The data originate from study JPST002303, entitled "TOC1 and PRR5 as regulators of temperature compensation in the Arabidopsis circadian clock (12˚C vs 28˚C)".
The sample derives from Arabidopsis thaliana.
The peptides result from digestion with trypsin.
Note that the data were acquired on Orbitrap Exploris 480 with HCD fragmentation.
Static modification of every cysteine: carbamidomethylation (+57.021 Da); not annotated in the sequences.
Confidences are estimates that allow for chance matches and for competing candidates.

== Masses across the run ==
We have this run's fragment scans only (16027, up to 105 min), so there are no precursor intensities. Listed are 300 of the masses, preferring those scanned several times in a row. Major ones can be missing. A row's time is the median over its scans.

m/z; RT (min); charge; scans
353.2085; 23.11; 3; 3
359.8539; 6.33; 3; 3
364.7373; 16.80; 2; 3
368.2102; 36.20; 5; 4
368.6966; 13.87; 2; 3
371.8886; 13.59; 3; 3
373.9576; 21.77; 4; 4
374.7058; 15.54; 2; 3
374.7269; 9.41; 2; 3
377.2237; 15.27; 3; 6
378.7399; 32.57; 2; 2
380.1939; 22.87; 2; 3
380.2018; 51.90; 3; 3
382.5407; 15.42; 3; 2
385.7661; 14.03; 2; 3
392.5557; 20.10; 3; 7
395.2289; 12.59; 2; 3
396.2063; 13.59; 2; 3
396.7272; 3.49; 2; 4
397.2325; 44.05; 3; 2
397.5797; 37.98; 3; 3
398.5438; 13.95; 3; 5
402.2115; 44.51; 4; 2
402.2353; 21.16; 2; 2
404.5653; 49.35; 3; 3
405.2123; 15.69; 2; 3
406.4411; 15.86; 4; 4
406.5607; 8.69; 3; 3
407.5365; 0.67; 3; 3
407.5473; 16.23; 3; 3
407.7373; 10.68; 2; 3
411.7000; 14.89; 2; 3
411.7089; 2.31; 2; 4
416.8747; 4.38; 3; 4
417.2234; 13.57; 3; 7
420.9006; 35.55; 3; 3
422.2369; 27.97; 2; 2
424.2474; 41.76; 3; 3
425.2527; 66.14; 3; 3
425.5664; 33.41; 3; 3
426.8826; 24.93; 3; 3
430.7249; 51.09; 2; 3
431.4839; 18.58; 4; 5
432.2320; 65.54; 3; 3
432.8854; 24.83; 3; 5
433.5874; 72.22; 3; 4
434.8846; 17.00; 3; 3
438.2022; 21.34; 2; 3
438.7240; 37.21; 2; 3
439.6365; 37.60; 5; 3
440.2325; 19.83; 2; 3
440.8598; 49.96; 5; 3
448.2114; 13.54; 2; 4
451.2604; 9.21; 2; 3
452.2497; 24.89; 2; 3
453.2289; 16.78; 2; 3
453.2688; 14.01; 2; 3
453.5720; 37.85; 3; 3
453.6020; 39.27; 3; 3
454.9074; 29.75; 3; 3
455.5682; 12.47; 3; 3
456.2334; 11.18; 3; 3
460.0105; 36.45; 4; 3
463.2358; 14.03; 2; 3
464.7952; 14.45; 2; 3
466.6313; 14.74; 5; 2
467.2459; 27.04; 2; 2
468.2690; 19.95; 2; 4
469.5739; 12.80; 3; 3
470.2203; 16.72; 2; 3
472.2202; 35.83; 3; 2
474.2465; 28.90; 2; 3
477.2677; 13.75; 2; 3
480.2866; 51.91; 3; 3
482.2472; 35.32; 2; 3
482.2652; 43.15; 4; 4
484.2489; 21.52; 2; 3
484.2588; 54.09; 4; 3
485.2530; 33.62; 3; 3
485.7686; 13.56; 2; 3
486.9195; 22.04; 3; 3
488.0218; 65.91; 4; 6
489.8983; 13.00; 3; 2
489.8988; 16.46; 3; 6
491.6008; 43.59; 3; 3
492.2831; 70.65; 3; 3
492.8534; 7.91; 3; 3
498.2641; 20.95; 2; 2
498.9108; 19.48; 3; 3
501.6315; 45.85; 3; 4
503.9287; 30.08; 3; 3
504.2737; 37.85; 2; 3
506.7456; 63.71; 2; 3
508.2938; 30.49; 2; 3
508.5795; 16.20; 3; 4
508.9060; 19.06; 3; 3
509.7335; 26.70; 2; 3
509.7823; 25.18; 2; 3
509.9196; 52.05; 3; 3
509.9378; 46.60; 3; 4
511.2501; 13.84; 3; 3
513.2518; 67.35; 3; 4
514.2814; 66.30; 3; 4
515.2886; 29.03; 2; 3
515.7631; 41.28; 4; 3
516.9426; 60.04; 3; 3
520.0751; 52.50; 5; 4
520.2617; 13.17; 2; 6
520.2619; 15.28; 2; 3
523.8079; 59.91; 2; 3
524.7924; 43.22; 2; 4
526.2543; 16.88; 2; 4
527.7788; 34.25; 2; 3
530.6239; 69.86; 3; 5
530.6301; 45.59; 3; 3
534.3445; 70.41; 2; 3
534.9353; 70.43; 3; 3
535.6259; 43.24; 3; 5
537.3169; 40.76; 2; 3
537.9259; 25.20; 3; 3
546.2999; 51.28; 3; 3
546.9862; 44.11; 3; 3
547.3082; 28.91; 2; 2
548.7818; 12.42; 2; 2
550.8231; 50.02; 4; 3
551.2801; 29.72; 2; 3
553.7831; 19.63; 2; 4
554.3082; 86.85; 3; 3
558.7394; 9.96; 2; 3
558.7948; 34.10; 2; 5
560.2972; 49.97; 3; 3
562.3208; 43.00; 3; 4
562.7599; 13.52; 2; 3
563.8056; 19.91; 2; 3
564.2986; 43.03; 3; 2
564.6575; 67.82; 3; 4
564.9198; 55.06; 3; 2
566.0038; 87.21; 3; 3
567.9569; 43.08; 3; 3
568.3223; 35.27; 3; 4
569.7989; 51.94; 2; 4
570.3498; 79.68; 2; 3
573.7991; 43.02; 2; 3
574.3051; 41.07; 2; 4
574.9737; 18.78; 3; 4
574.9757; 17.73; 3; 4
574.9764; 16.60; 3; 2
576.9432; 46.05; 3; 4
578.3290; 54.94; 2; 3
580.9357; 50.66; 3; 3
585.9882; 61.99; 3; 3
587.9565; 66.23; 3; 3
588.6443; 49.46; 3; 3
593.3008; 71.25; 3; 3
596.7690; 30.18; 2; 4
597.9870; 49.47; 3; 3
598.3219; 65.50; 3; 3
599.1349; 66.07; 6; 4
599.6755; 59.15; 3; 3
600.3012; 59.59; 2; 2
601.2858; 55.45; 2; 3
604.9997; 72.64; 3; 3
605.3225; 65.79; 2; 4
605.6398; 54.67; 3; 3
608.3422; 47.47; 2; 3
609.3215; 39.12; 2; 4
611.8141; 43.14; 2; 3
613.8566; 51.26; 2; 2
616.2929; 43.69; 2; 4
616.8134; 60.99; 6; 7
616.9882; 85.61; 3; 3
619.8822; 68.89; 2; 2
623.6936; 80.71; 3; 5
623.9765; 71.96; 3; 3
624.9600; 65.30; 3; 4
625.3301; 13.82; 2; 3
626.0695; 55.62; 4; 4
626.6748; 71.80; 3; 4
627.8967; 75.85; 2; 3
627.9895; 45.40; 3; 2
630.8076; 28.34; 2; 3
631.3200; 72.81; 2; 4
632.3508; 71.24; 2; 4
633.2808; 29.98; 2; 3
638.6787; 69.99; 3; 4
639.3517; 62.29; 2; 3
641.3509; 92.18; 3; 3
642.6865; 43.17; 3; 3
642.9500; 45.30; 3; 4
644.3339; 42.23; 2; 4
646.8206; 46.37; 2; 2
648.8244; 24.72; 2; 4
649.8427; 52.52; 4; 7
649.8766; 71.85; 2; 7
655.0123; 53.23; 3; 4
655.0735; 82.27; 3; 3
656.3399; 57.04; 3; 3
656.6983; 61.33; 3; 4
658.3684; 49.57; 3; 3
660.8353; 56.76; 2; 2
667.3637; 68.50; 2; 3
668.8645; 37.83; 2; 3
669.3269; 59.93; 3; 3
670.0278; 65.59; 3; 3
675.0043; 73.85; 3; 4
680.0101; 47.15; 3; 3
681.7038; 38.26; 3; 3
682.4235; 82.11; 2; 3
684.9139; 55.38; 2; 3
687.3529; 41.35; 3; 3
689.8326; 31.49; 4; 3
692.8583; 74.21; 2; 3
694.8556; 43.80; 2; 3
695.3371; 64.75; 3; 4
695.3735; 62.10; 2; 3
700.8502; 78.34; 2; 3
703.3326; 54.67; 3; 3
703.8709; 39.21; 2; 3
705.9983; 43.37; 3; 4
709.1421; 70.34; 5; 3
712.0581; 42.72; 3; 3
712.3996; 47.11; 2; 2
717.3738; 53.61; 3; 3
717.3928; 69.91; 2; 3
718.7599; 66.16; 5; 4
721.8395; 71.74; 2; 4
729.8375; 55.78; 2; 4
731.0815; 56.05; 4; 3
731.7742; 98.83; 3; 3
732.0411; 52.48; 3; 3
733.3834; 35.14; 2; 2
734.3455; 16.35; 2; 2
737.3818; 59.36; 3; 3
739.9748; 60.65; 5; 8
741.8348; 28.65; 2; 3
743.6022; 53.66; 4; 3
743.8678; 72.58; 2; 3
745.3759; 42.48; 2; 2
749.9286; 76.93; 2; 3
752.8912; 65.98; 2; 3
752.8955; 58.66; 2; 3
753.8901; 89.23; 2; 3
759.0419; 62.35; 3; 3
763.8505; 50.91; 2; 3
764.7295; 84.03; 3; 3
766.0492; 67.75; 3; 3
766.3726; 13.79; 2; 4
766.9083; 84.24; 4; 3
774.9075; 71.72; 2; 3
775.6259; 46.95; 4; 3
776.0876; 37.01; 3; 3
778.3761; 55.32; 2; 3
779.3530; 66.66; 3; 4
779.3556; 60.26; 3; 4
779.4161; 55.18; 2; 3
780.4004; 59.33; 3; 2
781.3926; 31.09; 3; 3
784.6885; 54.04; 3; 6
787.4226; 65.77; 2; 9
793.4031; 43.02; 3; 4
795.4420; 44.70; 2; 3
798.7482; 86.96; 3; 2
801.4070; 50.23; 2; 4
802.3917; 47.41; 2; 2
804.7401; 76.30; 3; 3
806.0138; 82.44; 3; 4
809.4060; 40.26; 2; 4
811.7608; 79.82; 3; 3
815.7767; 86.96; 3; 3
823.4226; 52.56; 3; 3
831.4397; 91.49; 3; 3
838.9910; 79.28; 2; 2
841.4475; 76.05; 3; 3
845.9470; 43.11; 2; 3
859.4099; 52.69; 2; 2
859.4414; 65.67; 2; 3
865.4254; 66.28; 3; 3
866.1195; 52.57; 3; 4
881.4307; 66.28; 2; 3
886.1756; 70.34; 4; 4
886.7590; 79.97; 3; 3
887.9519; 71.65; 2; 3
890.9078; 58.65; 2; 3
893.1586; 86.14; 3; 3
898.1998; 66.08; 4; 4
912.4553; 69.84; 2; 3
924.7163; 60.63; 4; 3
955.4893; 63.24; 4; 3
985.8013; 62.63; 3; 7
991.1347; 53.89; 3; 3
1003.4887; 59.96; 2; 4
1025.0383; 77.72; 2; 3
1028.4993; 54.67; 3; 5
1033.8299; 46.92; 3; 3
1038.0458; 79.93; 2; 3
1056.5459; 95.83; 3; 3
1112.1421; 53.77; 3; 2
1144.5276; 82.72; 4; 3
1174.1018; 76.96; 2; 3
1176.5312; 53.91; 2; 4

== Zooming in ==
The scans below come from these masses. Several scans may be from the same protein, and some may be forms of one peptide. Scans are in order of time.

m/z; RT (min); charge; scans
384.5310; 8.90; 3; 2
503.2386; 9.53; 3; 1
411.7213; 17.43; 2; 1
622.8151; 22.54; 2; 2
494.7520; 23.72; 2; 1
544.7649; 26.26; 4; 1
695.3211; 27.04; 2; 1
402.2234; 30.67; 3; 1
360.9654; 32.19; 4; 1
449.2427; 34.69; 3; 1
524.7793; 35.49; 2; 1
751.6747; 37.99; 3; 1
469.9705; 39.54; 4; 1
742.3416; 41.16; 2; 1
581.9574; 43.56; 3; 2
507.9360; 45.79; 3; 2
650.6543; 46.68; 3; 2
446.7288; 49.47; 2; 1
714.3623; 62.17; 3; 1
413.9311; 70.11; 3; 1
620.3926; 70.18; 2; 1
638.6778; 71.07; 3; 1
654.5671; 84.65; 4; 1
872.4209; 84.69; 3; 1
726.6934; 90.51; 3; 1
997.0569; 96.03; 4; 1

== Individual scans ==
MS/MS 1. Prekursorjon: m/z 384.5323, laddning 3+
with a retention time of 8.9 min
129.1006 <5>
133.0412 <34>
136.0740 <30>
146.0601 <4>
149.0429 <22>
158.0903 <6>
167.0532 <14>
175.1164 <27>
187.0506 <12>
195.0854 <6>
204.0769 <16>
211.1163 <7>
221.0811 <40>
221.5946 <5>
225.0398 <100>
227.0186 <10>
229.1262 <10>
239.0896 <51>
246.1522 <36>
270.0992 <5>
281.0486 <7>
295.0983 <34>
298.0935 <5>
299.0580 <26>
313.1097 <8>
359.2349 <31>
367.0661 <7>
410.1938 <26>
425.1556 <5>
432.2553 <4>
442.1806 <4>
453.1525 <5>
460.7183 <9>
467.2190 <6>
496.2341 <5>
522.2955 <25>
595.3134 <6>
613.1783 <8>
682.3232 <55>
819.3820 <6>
Top candidate: no reliable match

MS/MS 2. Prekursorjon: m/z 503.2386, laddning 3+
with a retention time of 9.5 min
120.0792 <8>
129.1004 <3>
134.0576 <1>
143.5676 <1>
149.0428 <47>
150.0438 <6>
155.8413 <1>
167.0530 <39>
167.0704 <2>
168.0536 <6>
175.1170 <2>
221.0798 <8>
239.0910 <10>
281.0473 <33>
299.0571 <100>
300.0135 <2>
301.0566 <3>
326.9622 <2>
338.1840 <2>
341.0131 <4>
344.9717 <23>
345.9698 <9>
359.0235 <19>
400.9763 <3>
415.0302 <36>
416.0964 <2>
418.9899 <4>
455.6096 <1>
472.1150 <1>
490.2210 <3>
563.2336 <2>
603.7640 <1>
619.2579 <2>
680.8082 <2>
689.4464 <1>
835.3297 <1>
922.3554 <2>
Top candidate: FGPKDKDTEDEAR (prob. 90%)
Fragment ions:
immonium F	120.08
y(1)	175.12
y(4)	490.22
y(10)^2	603.76
y(5)	619.26
y(12)^2	680.81
y(7)	835.33

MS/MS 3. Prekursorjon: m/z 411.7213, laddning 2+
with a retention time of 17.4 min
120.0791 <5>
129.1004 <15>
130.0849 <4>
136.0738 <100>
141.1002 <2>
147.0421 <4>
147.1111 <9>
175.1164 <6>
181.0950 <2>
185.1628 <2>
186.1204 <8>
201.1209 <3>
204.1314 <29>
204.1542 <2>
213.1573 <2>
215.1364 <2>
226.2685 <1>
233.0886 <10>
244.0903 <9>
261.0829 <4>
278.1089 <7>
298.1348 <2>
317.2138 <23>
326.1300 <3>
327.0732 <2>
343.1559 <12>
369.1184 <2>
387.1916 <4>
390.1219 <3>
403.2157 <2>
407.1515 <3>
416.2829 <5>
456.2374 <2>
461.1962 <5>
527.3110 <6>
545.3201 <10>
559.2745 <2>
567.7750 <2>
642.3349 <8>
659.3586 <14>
Top candidate: YNEVLGK (prob. 99%)
Fragment ions:
y(1)-H2O	129.10
y(1)-NH3	130.08
immonium Y	136.07
y(1)	147.11
int VL-CO	185.16
y(2)-H2O	186.12
y(2)	204.13
int VL	213.16
int NE	244.09
b(2)-NH3	261.08
b(2)	278.11
y(3)	317.21
int NEV	343.16
b(3)-NH3	390.12
b(3)	407.15
y(4)	416.28
int NEVL	456.24
y(5)-H2O	527.31
y(5)	545.32
y(6)-NH3	642.33
y(6)	659.36

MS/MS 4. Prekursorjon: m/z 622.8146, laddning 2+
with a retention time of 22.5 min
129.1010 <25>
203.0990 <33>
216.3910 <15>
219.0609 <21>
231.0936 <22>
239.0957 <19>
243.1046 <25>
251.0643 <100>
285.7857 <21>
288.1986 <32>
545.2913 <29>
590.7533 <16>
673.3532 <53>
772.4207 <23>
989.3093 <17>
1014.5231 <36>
Top candidate: TENQVQQELR (prob. 90%)
Fragment ions:
a(2)	203.10
b(2)	231.09
int NQ	243.10
y(2)	288.20
y(4)	545.29
y(5)	673.35
y(6)	772.42
y(8)	1014.52

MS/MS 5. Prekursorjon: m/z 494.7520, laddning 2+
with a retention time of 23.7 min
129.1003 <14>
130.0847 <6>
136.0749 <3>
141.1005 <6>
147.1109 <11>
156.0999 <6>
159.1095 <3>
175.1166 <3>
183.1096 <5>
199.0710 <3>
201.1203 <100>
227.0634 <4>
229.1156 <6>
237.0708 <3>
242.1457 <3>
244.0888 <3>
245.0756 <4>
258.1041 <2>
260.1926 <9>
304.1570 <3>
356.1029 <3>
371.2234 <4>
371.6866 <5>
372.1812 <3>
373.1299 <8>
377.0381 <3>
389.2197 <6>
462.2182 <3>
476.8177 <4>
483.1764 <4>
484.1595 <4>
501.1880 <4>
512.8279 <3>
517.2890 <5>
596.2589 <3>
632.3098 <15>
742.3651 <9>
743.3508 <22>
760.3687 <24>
Top candidate: DIQDEQLK (prob. 95%)
Fragment ions:
y(1)-H2O	129.10
y(1)-NH3	130.08
y(1)	147.11
a(2)	201.12
b(2)	229.12
int IQ	242.15
int QD	244.09
int EQ	258.10
y(2)	260.19
y(3)-NH3	371.22
y(6)-H2O^2	371.69
y(6)-NH3^2	372.18
int QDE	373.13
int QDEQ	501.19
y(4)	517.29
y(5)	632.31
y(6)-H2O	742.37
y(6)-NH3	743.35
y(6)	760.37

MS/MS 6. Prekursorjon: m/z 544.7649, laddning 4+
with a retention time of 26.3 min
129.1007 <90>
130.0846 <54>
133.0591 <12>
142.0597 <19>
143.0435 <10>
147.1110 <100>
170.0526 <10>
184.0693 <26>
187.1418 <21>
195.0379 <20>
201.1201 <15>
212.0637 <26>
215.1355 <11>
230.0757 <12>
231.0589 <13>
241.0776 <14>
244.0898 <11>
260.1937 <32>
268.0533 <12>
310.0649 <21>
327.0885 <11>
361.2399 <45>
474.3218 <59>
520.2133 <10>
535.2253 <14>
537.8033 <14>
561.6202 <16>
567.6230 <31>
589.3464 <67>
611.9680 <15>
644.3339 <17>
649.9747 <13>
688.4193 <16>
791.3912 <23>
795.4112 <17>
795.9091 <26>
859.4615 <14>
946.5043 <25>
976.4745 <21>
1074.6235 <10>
Top candidate: NNDDQEEEKKSGNVDITIK (prob. 99%)
Fragment ions:
y(1)-H2O	129.10
y(1)-NH3	130.08
y(1)	147.11
int IT-CO	187.14
b(2)-NH3	212.06
int IT	215.14
int ND	230.08
int DD	231.06
int DQ	244.09
y(2)	260.19
b(3)-NH3	327.09
y(3)	361.24
y(4)	474.32
y(10)^2	537.80
y(5)	589.35
y(17)^3	649.97
y(6)	688.42
y(14)^2	795.41
y(14)^2 13C	795.91
y(9)	946.50

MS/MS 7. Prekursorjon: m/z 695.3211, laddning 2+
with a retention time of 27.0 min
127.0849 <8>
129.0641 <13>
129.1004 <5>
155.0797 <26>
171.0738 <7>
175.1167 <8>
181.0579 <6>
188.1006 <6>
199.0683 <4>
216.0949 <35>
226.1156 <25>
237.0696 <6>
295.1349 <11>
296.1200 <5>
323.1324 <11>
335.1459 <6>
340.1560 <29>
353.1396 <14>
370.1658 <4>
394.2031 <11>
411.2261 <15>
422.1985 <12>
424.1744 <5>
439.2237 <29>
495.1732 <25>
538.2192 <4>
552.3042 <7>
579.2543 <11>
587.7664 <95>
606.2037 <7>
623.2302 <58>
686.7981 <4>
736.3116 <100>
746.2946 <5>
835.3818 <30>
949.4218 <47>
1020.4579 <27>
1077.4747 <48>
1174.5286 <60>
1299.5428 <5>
Top candidate: TNPGANVIQCCR (prob. 99%)
Fragment ions:
int PG-CO	127.08
int GA	129.06
int PG	155.08
y(1)	175.12
a(2)	188.10
b(2)-NH3	199.07
b(2)	216.09
int PGA	226.12
b(3)-H2O	295.13
b(3)-NH3	296.12
y(2)	335.15
int NPGA	340.16
b(4)-NH3	353.14
b(4)	370.17
b(5)-NH3	424.17
int PGANV	439.22
y(3)	495.17
b(6)-NH3	538.22
int PGANVI	552.30
y(10)-NH3^2	579.25
y(10)^2	587.77
y(4)-NH3	606.20
y(4)	623.23
p-NH3^2	686.80
y(5)	736.31
y(6)	835.38
y(7)	949.42
y(8)	1020.46
y(9)	1077.47
y(10)	1174.53

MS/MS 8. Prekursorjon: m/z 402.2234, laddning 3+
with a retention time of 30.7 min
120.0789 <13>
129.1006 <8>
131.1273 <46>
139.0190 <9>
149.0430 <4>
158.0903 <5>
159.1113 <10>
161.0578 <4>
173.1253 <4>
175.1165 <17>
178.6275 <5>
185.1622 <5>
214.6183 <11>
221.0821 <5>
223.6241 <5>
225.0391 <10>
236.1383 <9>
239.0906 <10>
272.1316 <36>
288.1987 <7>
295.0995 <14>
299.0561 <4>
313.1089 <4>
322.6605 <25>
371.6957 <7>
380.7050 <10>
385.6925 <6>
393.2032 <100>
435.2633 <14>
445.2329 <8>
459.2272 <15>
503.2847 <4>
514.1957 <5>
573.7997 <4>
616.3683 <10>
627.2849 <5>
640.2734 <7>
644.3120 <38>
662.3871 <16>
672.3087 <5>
Top candidate: RRDDGGLFLR (prob. 99%)
Fragment ions:
immonium F	120.08
y(1)-NH3	158.09
y(1)	175.12
b(3)^2	214.62
b(4)^2	272.13
y(2)	288.20
b(7)^2	385.69
y(3)	435.26
b(8)^2	459.23
b(6)-NH3	640.27
y(6)	662.39

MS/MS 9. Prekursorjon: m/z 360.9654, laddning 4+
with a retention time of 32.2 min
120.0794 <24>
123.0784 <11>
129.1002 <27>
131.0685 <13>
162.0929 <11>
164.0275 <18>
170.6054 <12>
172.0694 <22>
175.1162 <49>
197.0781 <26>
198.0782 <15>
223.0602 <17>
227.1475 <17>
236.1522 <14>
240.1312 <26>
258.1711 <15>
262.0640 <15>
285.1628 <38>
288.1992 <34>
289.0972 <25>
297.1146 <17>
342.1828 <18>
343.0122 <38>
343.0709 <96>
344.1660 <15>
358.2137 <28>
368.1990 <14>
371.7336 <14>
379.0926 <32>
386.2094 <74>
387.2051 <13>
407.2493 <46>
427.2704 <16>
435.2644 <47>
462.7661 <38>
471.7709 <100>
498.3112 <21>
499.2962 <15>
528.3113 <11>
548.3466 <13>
Top candidate: RQTIEANLALRR (prob. 99%)
Fragment ions:
y(1)	175.12
y(4)^2	258.17
b(2)	285.16
a(3)	358.21
b(3)-H2O	368.20
y(6)^2	371.73
b(3)	386.21
y(7)^2	407.25
y(3)-NH3	427.27
y(8)-H2O^2	462.77
y(8)^2	471.77
y(4)-NH3	498.31
b(4)	499.30
y(9)^2	528.31

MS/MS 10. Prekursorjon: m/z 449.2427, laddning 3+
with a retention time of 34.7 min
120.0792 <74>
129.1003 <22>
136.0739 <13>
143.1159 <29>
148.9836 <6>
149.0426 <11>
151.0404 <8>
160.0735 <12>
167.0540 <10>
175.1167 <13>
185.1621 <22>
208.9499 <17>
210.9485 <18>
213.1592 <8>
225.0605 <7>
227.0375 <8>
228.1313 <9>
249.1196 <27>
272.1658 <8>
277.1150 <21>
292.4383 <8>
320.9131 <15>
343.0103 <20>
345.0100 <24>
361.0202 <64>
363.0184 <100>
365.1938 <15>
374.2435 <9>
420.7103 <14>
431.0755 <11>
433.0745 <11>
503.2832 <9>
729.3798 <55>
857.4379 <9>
Top candidate: FEIVQPEEAKR (prob. 90%)
Fragment ions:
immonium F	120.08
y(1)	175.12
a(2)	249.12
b(2)	277.12
y(6)^2	365.19
y(3)	374.24
y(7)-NH3^2	420.71
y(4)	503.28
y(6)	729.38
y(7)	857.44

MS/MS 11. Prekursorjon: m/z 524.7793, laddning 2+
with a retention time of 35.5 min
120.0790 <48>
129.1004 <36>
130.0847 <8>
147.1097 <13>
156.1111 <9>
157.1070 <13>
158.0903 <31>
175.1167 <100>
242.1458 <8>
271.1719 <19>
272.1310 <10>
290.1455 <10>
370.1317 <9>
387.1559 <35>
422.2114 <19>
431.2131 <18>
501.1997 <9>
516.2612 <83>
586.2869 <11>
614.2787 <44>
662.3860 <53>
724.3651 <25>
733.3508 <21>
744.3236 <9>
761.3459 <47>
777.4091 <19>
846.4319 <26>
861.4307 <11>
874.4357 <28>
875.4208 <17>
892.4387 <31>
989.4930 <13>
Top candidate: RDDGGLFLR (prob. 99%)
Fragment ions:
immonium F	120.08
y(1)-H2O	157.11
y(1)-NH3	158.09
y(1)	175.12
y(2)-NH3	271.17
b(2)	272.13
b(3)-NH3	370.13
b(3)	387.16
b(5)	501.20
p-NH3^2	516.26
a(6)	586.29
b(6)	614.28
y(6)	662.39
a(7)	733.35
b(7)-NH3	744.32
b(7)	761.35
y(7)	777.41
a(8)	846.43
b(8)	874.44
y(8)-NH3	875.42
y(8)	892.44

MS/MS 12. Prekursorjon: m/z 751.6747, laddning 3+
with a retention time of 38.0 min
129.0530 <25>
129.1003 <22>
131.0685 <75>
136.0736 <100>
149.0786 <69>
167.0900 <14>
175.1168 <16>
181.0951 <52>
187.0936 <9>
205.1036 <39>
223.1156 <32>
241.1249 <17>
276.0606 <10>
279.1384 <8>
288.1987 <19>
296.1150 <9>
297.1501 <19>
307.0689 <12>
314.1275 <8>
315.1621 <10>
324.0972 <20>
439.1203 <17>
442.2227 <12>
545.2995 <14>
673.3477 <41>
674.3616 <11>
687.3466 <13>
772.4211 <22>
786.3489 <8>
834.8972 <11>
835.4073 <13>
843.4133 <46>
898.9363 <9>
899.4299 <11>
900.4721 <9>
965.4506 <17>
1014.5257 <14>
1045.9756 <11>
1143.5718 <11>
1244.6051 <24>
Compared with scan 4, the neutral mass is about 1008.39 Da heavier. Recurring here: that scan's y(2), y(4), y(5), y(6) and y(8).
Top candidate: YCDEPSEKTENQVQQELR (prob. 99%)
Fragment ions:
immonium Y	136.07
y(1)	175.12
y(2)	288.20
b(2)	324.10
b(3)	439.12
y(7)-NH3^2	442.22
y(4)	545.30
y(5)	673.35
y(6)	772.42
y(14)-NH3^2	834.90
y(14)^2	843.41
y(15)-H2O^2	898.94
y(15)-NH3^2	899.43
y(7)	900.47
y(16)^2	965.45
y(8)	1014.53
y(9)	1143.57
y(10)	1244.61

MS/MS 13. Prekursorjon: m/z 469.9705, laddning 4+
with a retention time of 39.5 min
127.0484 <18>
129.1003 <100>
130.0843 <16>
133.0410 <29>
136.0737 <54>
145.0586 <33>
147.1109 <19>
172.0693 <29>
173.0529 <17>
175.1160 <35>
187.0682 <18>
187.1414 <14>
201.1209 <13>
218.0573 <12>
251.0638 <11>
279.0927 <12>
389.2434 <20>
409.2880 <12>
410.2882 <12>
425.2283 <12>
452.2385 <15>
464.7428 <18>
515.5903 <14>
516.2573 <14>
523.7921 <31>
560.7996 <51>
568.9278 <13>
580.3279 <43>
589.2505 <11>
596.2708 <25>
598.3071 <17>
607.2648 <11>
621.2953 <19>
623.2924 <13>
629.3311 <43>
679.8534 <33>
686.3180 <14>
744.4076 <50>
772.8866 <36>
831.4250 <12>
Top candidate: N[Deamidated]GCGETHGRFEEITIR (prob. 90%)
Fragment ions:
immonium C(cam)	133.04
a(2)	145.06
b(2)	173.05
y(1)	175.12
y(3)	389.24
y(13)^3	515.59
y(9)^2	560.80
y(14)^3	568.93
y(10)^2	629.33
y(11)^2	679.85
y(13)^2	772.89

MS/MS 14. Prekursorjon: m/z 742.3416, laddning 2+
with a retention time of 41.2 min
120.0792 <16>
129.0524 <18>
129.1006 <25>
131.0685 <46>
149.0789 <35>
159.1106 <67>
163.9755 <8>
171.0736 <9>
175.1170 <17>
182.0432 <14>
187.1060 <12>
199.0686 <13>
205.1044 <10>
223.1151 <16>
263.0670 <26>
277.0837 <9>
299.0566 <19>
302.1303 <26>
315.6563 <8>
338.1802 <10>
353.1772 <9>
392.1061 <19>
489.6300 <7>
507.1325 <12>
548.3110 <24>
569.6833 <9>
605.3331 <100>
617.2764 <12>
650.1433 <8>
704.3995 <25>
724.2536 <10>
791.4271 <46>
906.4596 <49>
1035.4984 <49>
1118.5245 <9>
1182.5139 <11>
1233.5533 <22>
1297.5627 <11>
Top candidate: SVDM[Oxidation]EDSVGPLYR (prob. 99%)
Fragment ions:
a(2)	159.11
y(1)	175.12
b(2)	187.11
int DM[Oxidation]	263.07
int M[Oxidation]E	277.08
b(3)	302.13
y(2)	338.18
int DM[Oxidation]E	392.11
int DM[Oxidation]ED	507.13
y(4)	548.31
y(5)	605.33
y(6)	704.40
y(7)	791.43
y(8)	906.46
y(9)	1035.50
y(10)	1182.51
y(11)-CH4SO	1233.55
y(11)	1297.56

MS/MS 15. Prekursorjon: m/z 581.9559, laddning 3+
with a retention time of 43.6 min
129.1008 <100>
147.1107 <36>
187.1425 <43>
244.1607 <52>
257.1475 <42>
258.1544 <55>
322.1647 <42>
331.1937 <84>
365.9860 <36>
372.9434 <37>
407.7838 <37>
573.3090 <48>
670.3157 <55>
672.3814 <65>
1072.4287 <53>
Top candidate: TRWPESGEEVEISPK (prob. 90%)
Fragment ions:
y(1)-H2O	129.10
y(1)	147.11
y(2)	244.16
b(2)	258.15
y(3)	331.19
y(5)	573.31
b(5)	670.32
y(6)	672.38

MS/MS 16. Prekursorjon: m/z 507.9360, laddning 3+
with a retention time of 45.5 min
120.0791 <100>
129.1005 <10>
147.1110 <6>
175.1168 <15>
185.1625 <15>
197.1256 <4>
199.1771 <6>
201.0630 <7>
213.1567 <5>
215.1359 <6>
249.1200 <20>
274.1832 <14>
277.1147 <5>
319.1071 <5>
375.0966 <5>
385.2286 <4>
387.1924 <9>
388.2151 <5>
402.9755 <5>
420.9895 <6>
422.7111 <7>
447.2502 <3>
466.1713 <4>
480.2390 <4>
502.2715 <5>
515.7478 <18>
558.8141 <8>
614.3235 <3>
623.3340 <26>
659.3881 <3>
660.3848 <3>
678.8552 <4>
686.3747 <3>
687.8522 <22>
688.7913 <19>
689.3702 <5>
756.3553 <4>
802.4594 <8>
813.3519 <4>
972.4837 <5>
Top candidate: FEEITIRETEVR (prob. 99%)
Fragment ions:
immonium F	120.08
y(1)	175.12
int IT-H2O	197.13
int IT	215.14
a(2)	249.12
y(2)	274.18
b(2)	277.11
int RET	387.19
y(8)^2	502.27
y(9)^2	558.81
y(10)-H2O^2	614.32
y(10)^2	623.33
y(11)-H2O^2	678.86
y(11)^2	687.85

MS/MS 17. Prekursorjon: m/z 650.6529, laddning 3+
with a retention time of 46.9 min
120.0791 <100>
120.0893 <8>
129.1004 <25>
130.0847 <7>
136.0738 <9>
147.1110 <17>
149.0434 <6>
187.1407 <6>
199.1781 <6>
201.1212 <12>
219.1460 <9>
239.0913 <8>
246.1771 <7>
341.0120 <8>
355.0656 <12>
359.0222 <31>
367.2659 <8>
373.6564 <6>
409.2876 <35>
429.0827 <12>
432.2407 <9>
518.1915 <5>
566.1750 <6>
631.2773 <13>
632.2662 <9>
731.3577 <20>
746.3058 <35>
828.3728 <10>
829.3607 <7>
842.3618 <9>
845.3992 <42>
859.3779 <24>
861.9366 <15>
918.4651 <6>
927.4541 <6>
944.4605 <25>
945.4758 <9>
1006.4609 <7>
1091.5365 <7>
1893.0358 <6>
Top candidate: DLKCDNIFVNGNQGEVK (prob. 99%)
Fragment ions:
immonium F	120.08
y(1)-H2O	129.10
y(1)-NH3	130.08
y(1)	147.11
a(2)	201.12
y(2)	246.18
b(6)^2	373.66
y(4)	432.24
b(5)	632.27
y(7)	731.36
b(6)	746.31
y(8)-NH3	828.37
b(7)-NH3	842.36
y(8)	845.40
b(7)	859.38
y(9)-NH3	927.45
y(9)	944.46
b(8)	1006.46
y(10)	1091.54

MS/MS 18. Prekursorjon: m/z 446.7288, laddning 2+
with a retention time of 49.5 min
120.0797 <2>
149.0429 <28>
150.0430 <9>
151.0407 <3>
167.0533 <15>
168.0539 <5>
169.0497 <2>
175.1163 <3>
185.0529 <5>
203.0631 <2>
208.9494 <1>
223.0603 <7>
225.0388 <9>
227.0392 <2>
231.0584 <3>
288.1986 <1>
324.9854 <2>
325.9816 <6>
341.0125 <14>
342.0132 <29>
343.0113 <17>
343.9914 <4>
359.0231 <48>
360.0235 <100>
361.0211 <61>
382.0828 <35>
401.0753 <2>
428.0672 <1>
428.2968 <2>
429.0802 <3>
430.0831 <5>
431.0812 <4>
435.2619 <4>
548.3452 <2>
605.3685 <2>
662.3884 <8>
Against scan 11, this peptide measures about 156.10 Da lighter. The peaks in common include that scan's y(1) and y(6). Moved by the same mass: scan 11's b(3) to 231.06 (b(2) here).
Top candidate: DDGGLFLR (prob. 90%)
Fragment ions:
immonium F	120.08
y(1)	175.12
a(2)	203.06
b(2)	231.06
y(2)	288.20
y(3)	435.26
y(4)	548.35
y(5)	605.37
y(6)	662.39

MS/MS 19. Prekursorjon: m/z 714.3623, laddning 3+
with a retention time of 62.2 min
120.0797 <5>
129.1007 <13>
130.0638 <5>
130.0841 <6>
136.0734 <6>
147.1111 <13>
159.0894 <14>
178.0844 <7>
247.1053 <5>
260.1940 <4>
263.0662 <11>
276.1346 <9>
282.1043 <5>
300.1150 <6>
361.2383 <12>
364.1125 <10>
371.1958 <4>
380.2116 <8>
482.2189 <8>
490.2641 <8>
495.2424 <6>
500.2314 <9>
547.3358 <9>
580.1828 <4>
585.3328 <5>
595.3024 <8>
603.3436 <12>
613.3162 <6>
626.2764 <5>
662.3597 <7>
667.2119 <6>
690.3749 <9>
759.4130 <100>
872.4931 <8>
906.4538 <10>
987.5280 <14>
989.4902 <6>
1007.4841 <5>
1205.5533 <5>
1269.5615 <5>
Top candidate: M[Oxidation]KTILSSETM[Oxidation]DIPDSVTIK (prob. 99%)
Fragment ions:
y(1)-H2O	129.10
y(1)-NH3	130.08
y(1)	147.11
y(2)	260.19
int M[Oxidation]D	263.07
b(2)	276.13
int PDS-H2O	282.10
int PDS	300.12
y(3)	361.24
int TM[Oxidation]D	364.11
y(7)^2	380.21
b(4)	490.26
b(9)-H2O^2	495.24
int PDSVT	500.23
y(5)	547.34
b(5)-H2O	585.33
b(5)	603.34
int PDSVTI	613.32
b(11)-H2O^2	626.28
y(6)	662.36
b(6)	690.37
y(7)	759.41
y(8)	872.49
b(8)	906.45
y(9)	987.53
b(9)-H2O	989.49
b(9)	1007.48
b(11)-CH4SO	1205.55
b(11)	1269.56

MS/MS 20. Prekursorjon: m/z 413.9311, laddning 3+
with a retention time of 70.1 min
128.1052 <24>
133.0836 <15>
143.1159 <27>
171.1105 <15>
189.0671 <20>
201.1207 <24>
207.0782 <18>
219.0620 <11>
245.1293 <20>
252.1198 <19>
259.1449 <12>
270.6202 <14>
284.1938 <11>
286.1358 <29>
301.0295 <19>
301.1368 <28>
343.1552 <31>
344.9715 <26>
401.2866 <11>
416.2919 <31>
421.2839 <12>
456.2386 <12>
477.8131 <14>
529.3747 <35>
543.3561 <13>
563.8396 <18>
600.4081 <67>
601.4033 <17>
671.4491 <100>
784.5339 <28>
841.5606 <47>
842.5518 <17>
Top candidate: IGDLGLAAILRK (prob. 99%)
Fragment ions:
a(2)	143.12
b(2)	171.11
int LGL	284.19
b(3)	286.14
int GDLG	343.16
y(3)	416.29
y(8)^2	421.28
b(5)	456.24
y(9)^2	477.81
y(4)	529.37
y(11)^2	563.84
y(5)	600.41
y(6)	671.45
y(7)	784.53
y(8)	841.56

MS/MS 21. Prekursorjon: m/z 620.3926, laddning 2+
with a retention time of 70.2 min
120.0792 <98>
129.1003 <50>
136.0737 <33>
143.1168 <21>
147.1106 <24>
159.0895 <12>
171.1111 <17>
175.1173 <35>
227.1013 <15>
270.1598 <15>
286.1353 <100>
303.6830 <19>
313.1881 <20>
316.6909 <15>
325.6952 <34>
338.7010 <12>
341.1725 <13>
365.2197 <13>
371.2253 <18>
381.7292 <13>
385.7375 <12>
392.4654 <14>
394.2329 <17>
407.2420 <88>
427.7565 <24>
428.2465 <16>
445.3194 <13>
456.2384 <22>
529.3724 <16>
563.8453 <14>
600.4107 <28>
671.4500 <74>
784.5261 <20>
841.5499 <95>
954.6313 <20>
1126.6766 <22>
Same neutral mass as scan 20, at another charge and at about the same time. Recurring here: scan 20's b(3), b(5), y(4), y(5), y(6), y(7), y(8) and y(11)^2.
Top candidate: IGDLGLAAILRK (prob. 99%)
Fragment ions:
y(1)-H2O	129.10
a(2)	143.12
y(1)	147.11
b(2)	171.11
b(3)	286.14
a(5)	428.25
b(5)	456.24
y(4)	529.37
y(11)^2	563.85
y(5)	600.41
y(6)	671.45
y(7)	784.53
y(8)	841.55
y(9)	954.63
y(11)	1126.68

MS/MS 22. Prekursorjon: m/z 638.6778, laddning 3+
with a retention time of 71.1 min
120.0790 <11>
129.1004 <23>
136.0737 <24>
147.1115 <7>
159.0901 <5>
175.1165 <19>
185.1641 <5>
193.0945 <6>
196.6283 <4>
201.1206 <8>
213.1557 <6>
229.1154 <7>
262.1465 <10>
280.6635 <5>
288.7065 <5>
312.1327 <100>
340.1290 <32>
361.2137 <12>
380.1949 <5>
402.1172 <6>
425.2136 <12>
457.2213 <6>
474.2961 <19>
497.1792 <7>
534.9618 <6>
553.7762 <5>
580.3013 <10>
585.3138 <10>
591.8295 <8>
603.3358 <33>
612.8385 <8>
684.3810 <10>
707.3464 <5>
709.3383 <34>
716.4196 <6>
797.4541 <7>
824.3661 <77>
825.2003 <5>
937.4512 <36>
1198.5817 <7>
Top candidate: VKDEIVLDGNDIELVSR (prob. 99%)
Fragment ions:
y(1)	175.12
y(2)	262.15
y(3)	361.21
int DGND	402.12
int DEIV	457.22
y(4)	474.30
b(5)	585.31
y(5)	603.34
b(6)	684.38
y(6)	716.42
b(11)	1198.58

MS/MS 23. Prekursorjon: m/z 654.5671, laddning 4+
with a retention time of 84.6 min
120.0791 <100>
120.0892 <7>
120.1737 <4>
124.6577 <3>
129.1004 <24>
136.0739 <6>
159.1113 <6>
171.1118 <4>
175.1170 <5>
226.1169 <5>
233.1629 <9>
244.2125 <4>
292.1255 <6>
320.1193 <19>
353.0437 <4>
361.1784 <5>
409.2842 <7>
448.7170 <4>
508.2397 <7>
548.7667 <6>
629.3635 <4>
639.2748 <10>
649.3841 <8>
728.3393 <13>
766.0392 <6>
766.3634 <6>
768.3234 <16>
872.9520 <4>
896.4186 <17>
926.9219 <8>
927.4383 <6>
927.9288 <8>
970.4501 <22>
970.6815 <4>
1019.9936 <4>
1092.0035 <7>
Top candidate: DGFLGSVSGLGREEDTVKEMFGER (prob. 90%)
Fragment ions:
immonium F	120.08
int LG	171.11
y(1)	175.12
a(3)	292.13
b(3)	320.12
y(3)	361.18
y(7)^2	448.72
y(4)	508.24
y(9)^2	548.77
y(5)	639.27
y(20)^3	728.34
y(21)^3	766.04
y(6)	768.32
y(7)	896.42
y(16)^2	926.92
y(17)^2	970.45
y(18)^2	1019.99
y(20)^2	1092.00

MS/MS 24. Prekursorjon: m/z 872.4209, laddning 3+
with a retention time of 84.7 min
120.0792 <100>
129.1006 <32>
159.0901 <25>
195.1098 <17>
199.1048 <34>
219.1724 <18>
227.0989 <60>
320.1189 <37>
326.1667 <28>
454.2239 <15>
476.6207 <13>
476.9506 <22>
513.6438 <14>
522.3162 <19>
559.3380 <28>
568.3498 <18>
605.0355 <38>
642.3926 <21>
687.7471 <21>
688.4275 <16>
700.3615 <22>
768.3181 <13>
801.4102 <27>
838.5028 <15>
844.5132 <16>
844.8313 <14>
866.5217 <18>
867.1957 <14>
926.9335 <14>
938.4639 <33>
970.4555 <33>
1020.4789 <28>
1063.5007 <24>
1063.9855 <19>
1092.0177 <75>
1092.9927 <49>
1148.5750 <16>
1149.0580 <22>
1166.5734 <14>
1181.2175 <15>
Same neutral mass as scan 23, in a different charge state and at about the same time. Recurring here: that scan's b(3), y(6), y(16)^2, y(17)^2 and y(20)^2.
Top candidate: DGFLGSVSGLGREEDTVKEMFGER (prob. 60%)
Fragment ions:
immonium F	120.08
b(3)	320.12
y(6)	768.32
y(16)^2	926.93
y(17)^2	970.46
y(19)^2	1063.50
y(20)^2	1092.02
y(21)^2	1148.58

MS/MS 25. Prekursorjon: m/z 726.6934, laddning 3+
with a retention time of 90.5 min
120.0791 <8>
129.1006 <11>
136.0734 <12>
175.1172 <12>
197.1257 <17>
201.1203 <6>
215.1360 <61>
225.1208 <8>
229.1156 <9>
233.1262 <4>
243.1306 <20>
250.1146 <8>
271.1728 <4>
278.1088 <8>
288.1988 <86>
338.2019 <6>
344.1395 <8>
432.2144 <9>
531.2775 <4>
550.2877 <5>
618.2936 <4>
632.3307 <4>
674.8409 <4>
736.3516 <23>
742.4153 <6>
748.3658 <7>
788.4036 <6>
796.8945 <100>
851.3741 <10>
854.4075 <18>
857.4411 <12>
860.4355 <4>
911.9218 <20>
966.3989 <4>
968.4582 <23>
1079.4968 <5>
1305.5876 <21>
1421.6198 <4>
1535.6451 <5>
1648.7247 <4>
Top candidate: ELLDDPFLRIDDGEFDLR (prob. 99%)
Fragment ions:
immonium F	120.08
y(1)	175.12
int LD-CO	201.12
a(2)	215.14
b(2)-H2O	225.12
int LD	229.12
b(2)	243.13
y(2)-NH3	271.17
y(2)	288.20
b(3)-H2O	338.20
int LDD	344.14
y(4)	550.29
y(10)^2	618.29
y(11)^2	674.84
y(6)	736.35
int PFLRID	742.42
y(12)^2	748.37
y(13)^2	796.89
y(7)	851.37
y(14)^2	854.41
y(15)^2	911.92
y(8)	966.40
y(16)^2	968.46
y(9)	1079.50

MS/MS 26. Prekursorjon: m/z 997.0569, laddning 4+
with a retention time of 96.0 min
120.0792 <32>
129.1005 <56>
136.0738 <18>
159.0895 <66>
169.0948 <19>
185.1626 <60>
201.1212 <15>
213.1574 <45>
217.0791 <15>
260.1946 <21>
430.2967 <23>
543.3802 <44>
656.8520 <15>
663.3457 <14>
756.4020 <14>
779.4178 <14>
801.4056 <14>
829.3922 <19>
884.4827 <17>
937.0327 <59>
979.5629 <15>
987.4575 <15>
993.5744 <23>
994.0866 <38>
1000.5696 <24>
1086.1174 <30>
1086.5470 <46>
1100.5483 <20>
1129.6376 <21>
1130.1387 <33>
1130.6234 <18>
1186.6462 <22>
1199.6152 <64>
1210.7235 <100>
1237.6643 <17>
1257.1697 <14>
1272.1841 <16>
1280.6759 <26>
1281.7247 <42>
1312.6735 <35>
Top candidate: IVWDSEVKEIILSTNSGQIGVLANHAPIATAVDIGILK (prob. 90%)
Fragment ions:
y(1)-H2O	129.10
immonium W	159.09
int AP	169.09
a(2)	185.16
int LS	201.12
b(2)	213.16
int SE	217.08
y(2)	260.19
y(4)	430.30
y(5)	543.38
b(11)^2	656.85
a(7)	801.41
b(7)	829.39
y(19)^2	937.03
y(20)^2	993.57
y(22)^2	1086.12
y(23)^2	1129.64
y(23)^2 13C	1130.14
y(24)^2	1186.65
b(10)	1199.62
y(12)	1210.72
y(26)-NH3^2	1272.18

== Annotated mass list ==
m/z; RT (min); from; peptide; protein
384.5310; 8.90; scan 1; unknown; -
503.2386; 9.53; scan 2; FGPKDKDTEDEAR; PTAC10
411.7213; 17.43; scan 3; YNEVLGK; WNK1 (or a close relative)
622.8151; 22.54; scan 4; TENQVQQELR; WNK1
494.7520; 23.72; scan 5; DIQDEQLK; WNK1
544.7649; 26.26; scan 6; NNDDQEEEKKSGNVDITIK; WNK1
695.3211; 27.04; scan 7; TNPGANVIQCCR; WNK1
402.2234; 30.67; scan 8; RRDDGGLFLR; WNK1
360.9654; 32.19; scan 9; RQTIEANLALRR; atpE
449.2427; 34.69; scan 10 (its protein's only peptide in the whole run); FEIVQPEEAKR; SAC7 (rests on one peptide)
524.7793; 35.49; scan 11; RDDGGLFLR; WNK1
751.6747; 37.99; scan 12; YCDEPSEKTENQVQQELR; WNK1
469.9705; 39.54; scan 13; N[Deamidated]GCGETHGRFEEITIR; WNK1
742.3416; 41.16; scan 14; SVDM[Oxidation]EDSVGPLYR; WNK1
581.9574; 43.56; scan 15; TRWPESGEEVEISPK; WNK1
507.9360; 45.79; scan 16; FEEITIRETEVR; WNK1
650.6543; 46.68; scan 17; DLKCDNIFVNGNQGEVK; WNK1
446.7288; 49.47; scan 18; DDGGLFLR; WNK1
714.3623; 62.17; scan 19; M[Oxidation]KTILSSETM[Oxidation]DIPDSVTIK; RPL9B
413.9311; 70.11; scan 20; IGDLGLAAILRK; WNK1 (or a close relative)
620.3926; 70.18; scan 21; IGDLGLAAILRK; WNK1 (or a close relative)
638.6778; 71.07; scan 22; VKDEIVLDGNDIELVSR; RPL9B
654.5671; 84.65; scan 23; DGFLGSVSGLGREEDTVKEMFGER; WNK1
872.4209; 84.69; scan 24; DGFLGSVSGLGREEDTVKEMFGER (uncertain); WNK1, if the peptide is right
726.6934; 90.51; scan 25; ELLDDPFLRIDDGEFDLR; WNK1
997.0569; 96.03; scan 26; IVWDSEVKEIILSTNSGQIGVLANHAPIATAVDIGILK; atpE

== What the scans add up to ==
- Scans 3, 4, 5, 6, 7, 8, 11, 12, 13, 14, 15, 16, 17, 18, 20, 21, 23 and 25: 17 peptides of Serine/threonine-protein kinase WNK1 (WNK1, Q9CAV6). These scans cover residues 26-32, 152-180, 274-304, 376-394, 397-406, 507-539, 606-623 and 635-681 of its 700 residues. 2 of the peptides could also come from a close relative. Scan 24 may belong here too.
- Scans 9 and 26: 2 peptides of ATP synthase epsilon chain, chloroplastic (atpE, P09468). These scans cover residues 13-50 and 110-121 of its 132 residues.
- Scans 19 and 22: 2 peptides of Large ribosomal subunit protein uL6z/uL6y (RPL9B, P49209). These scans cover residues 1-19 and 143-159 of its 194 residues.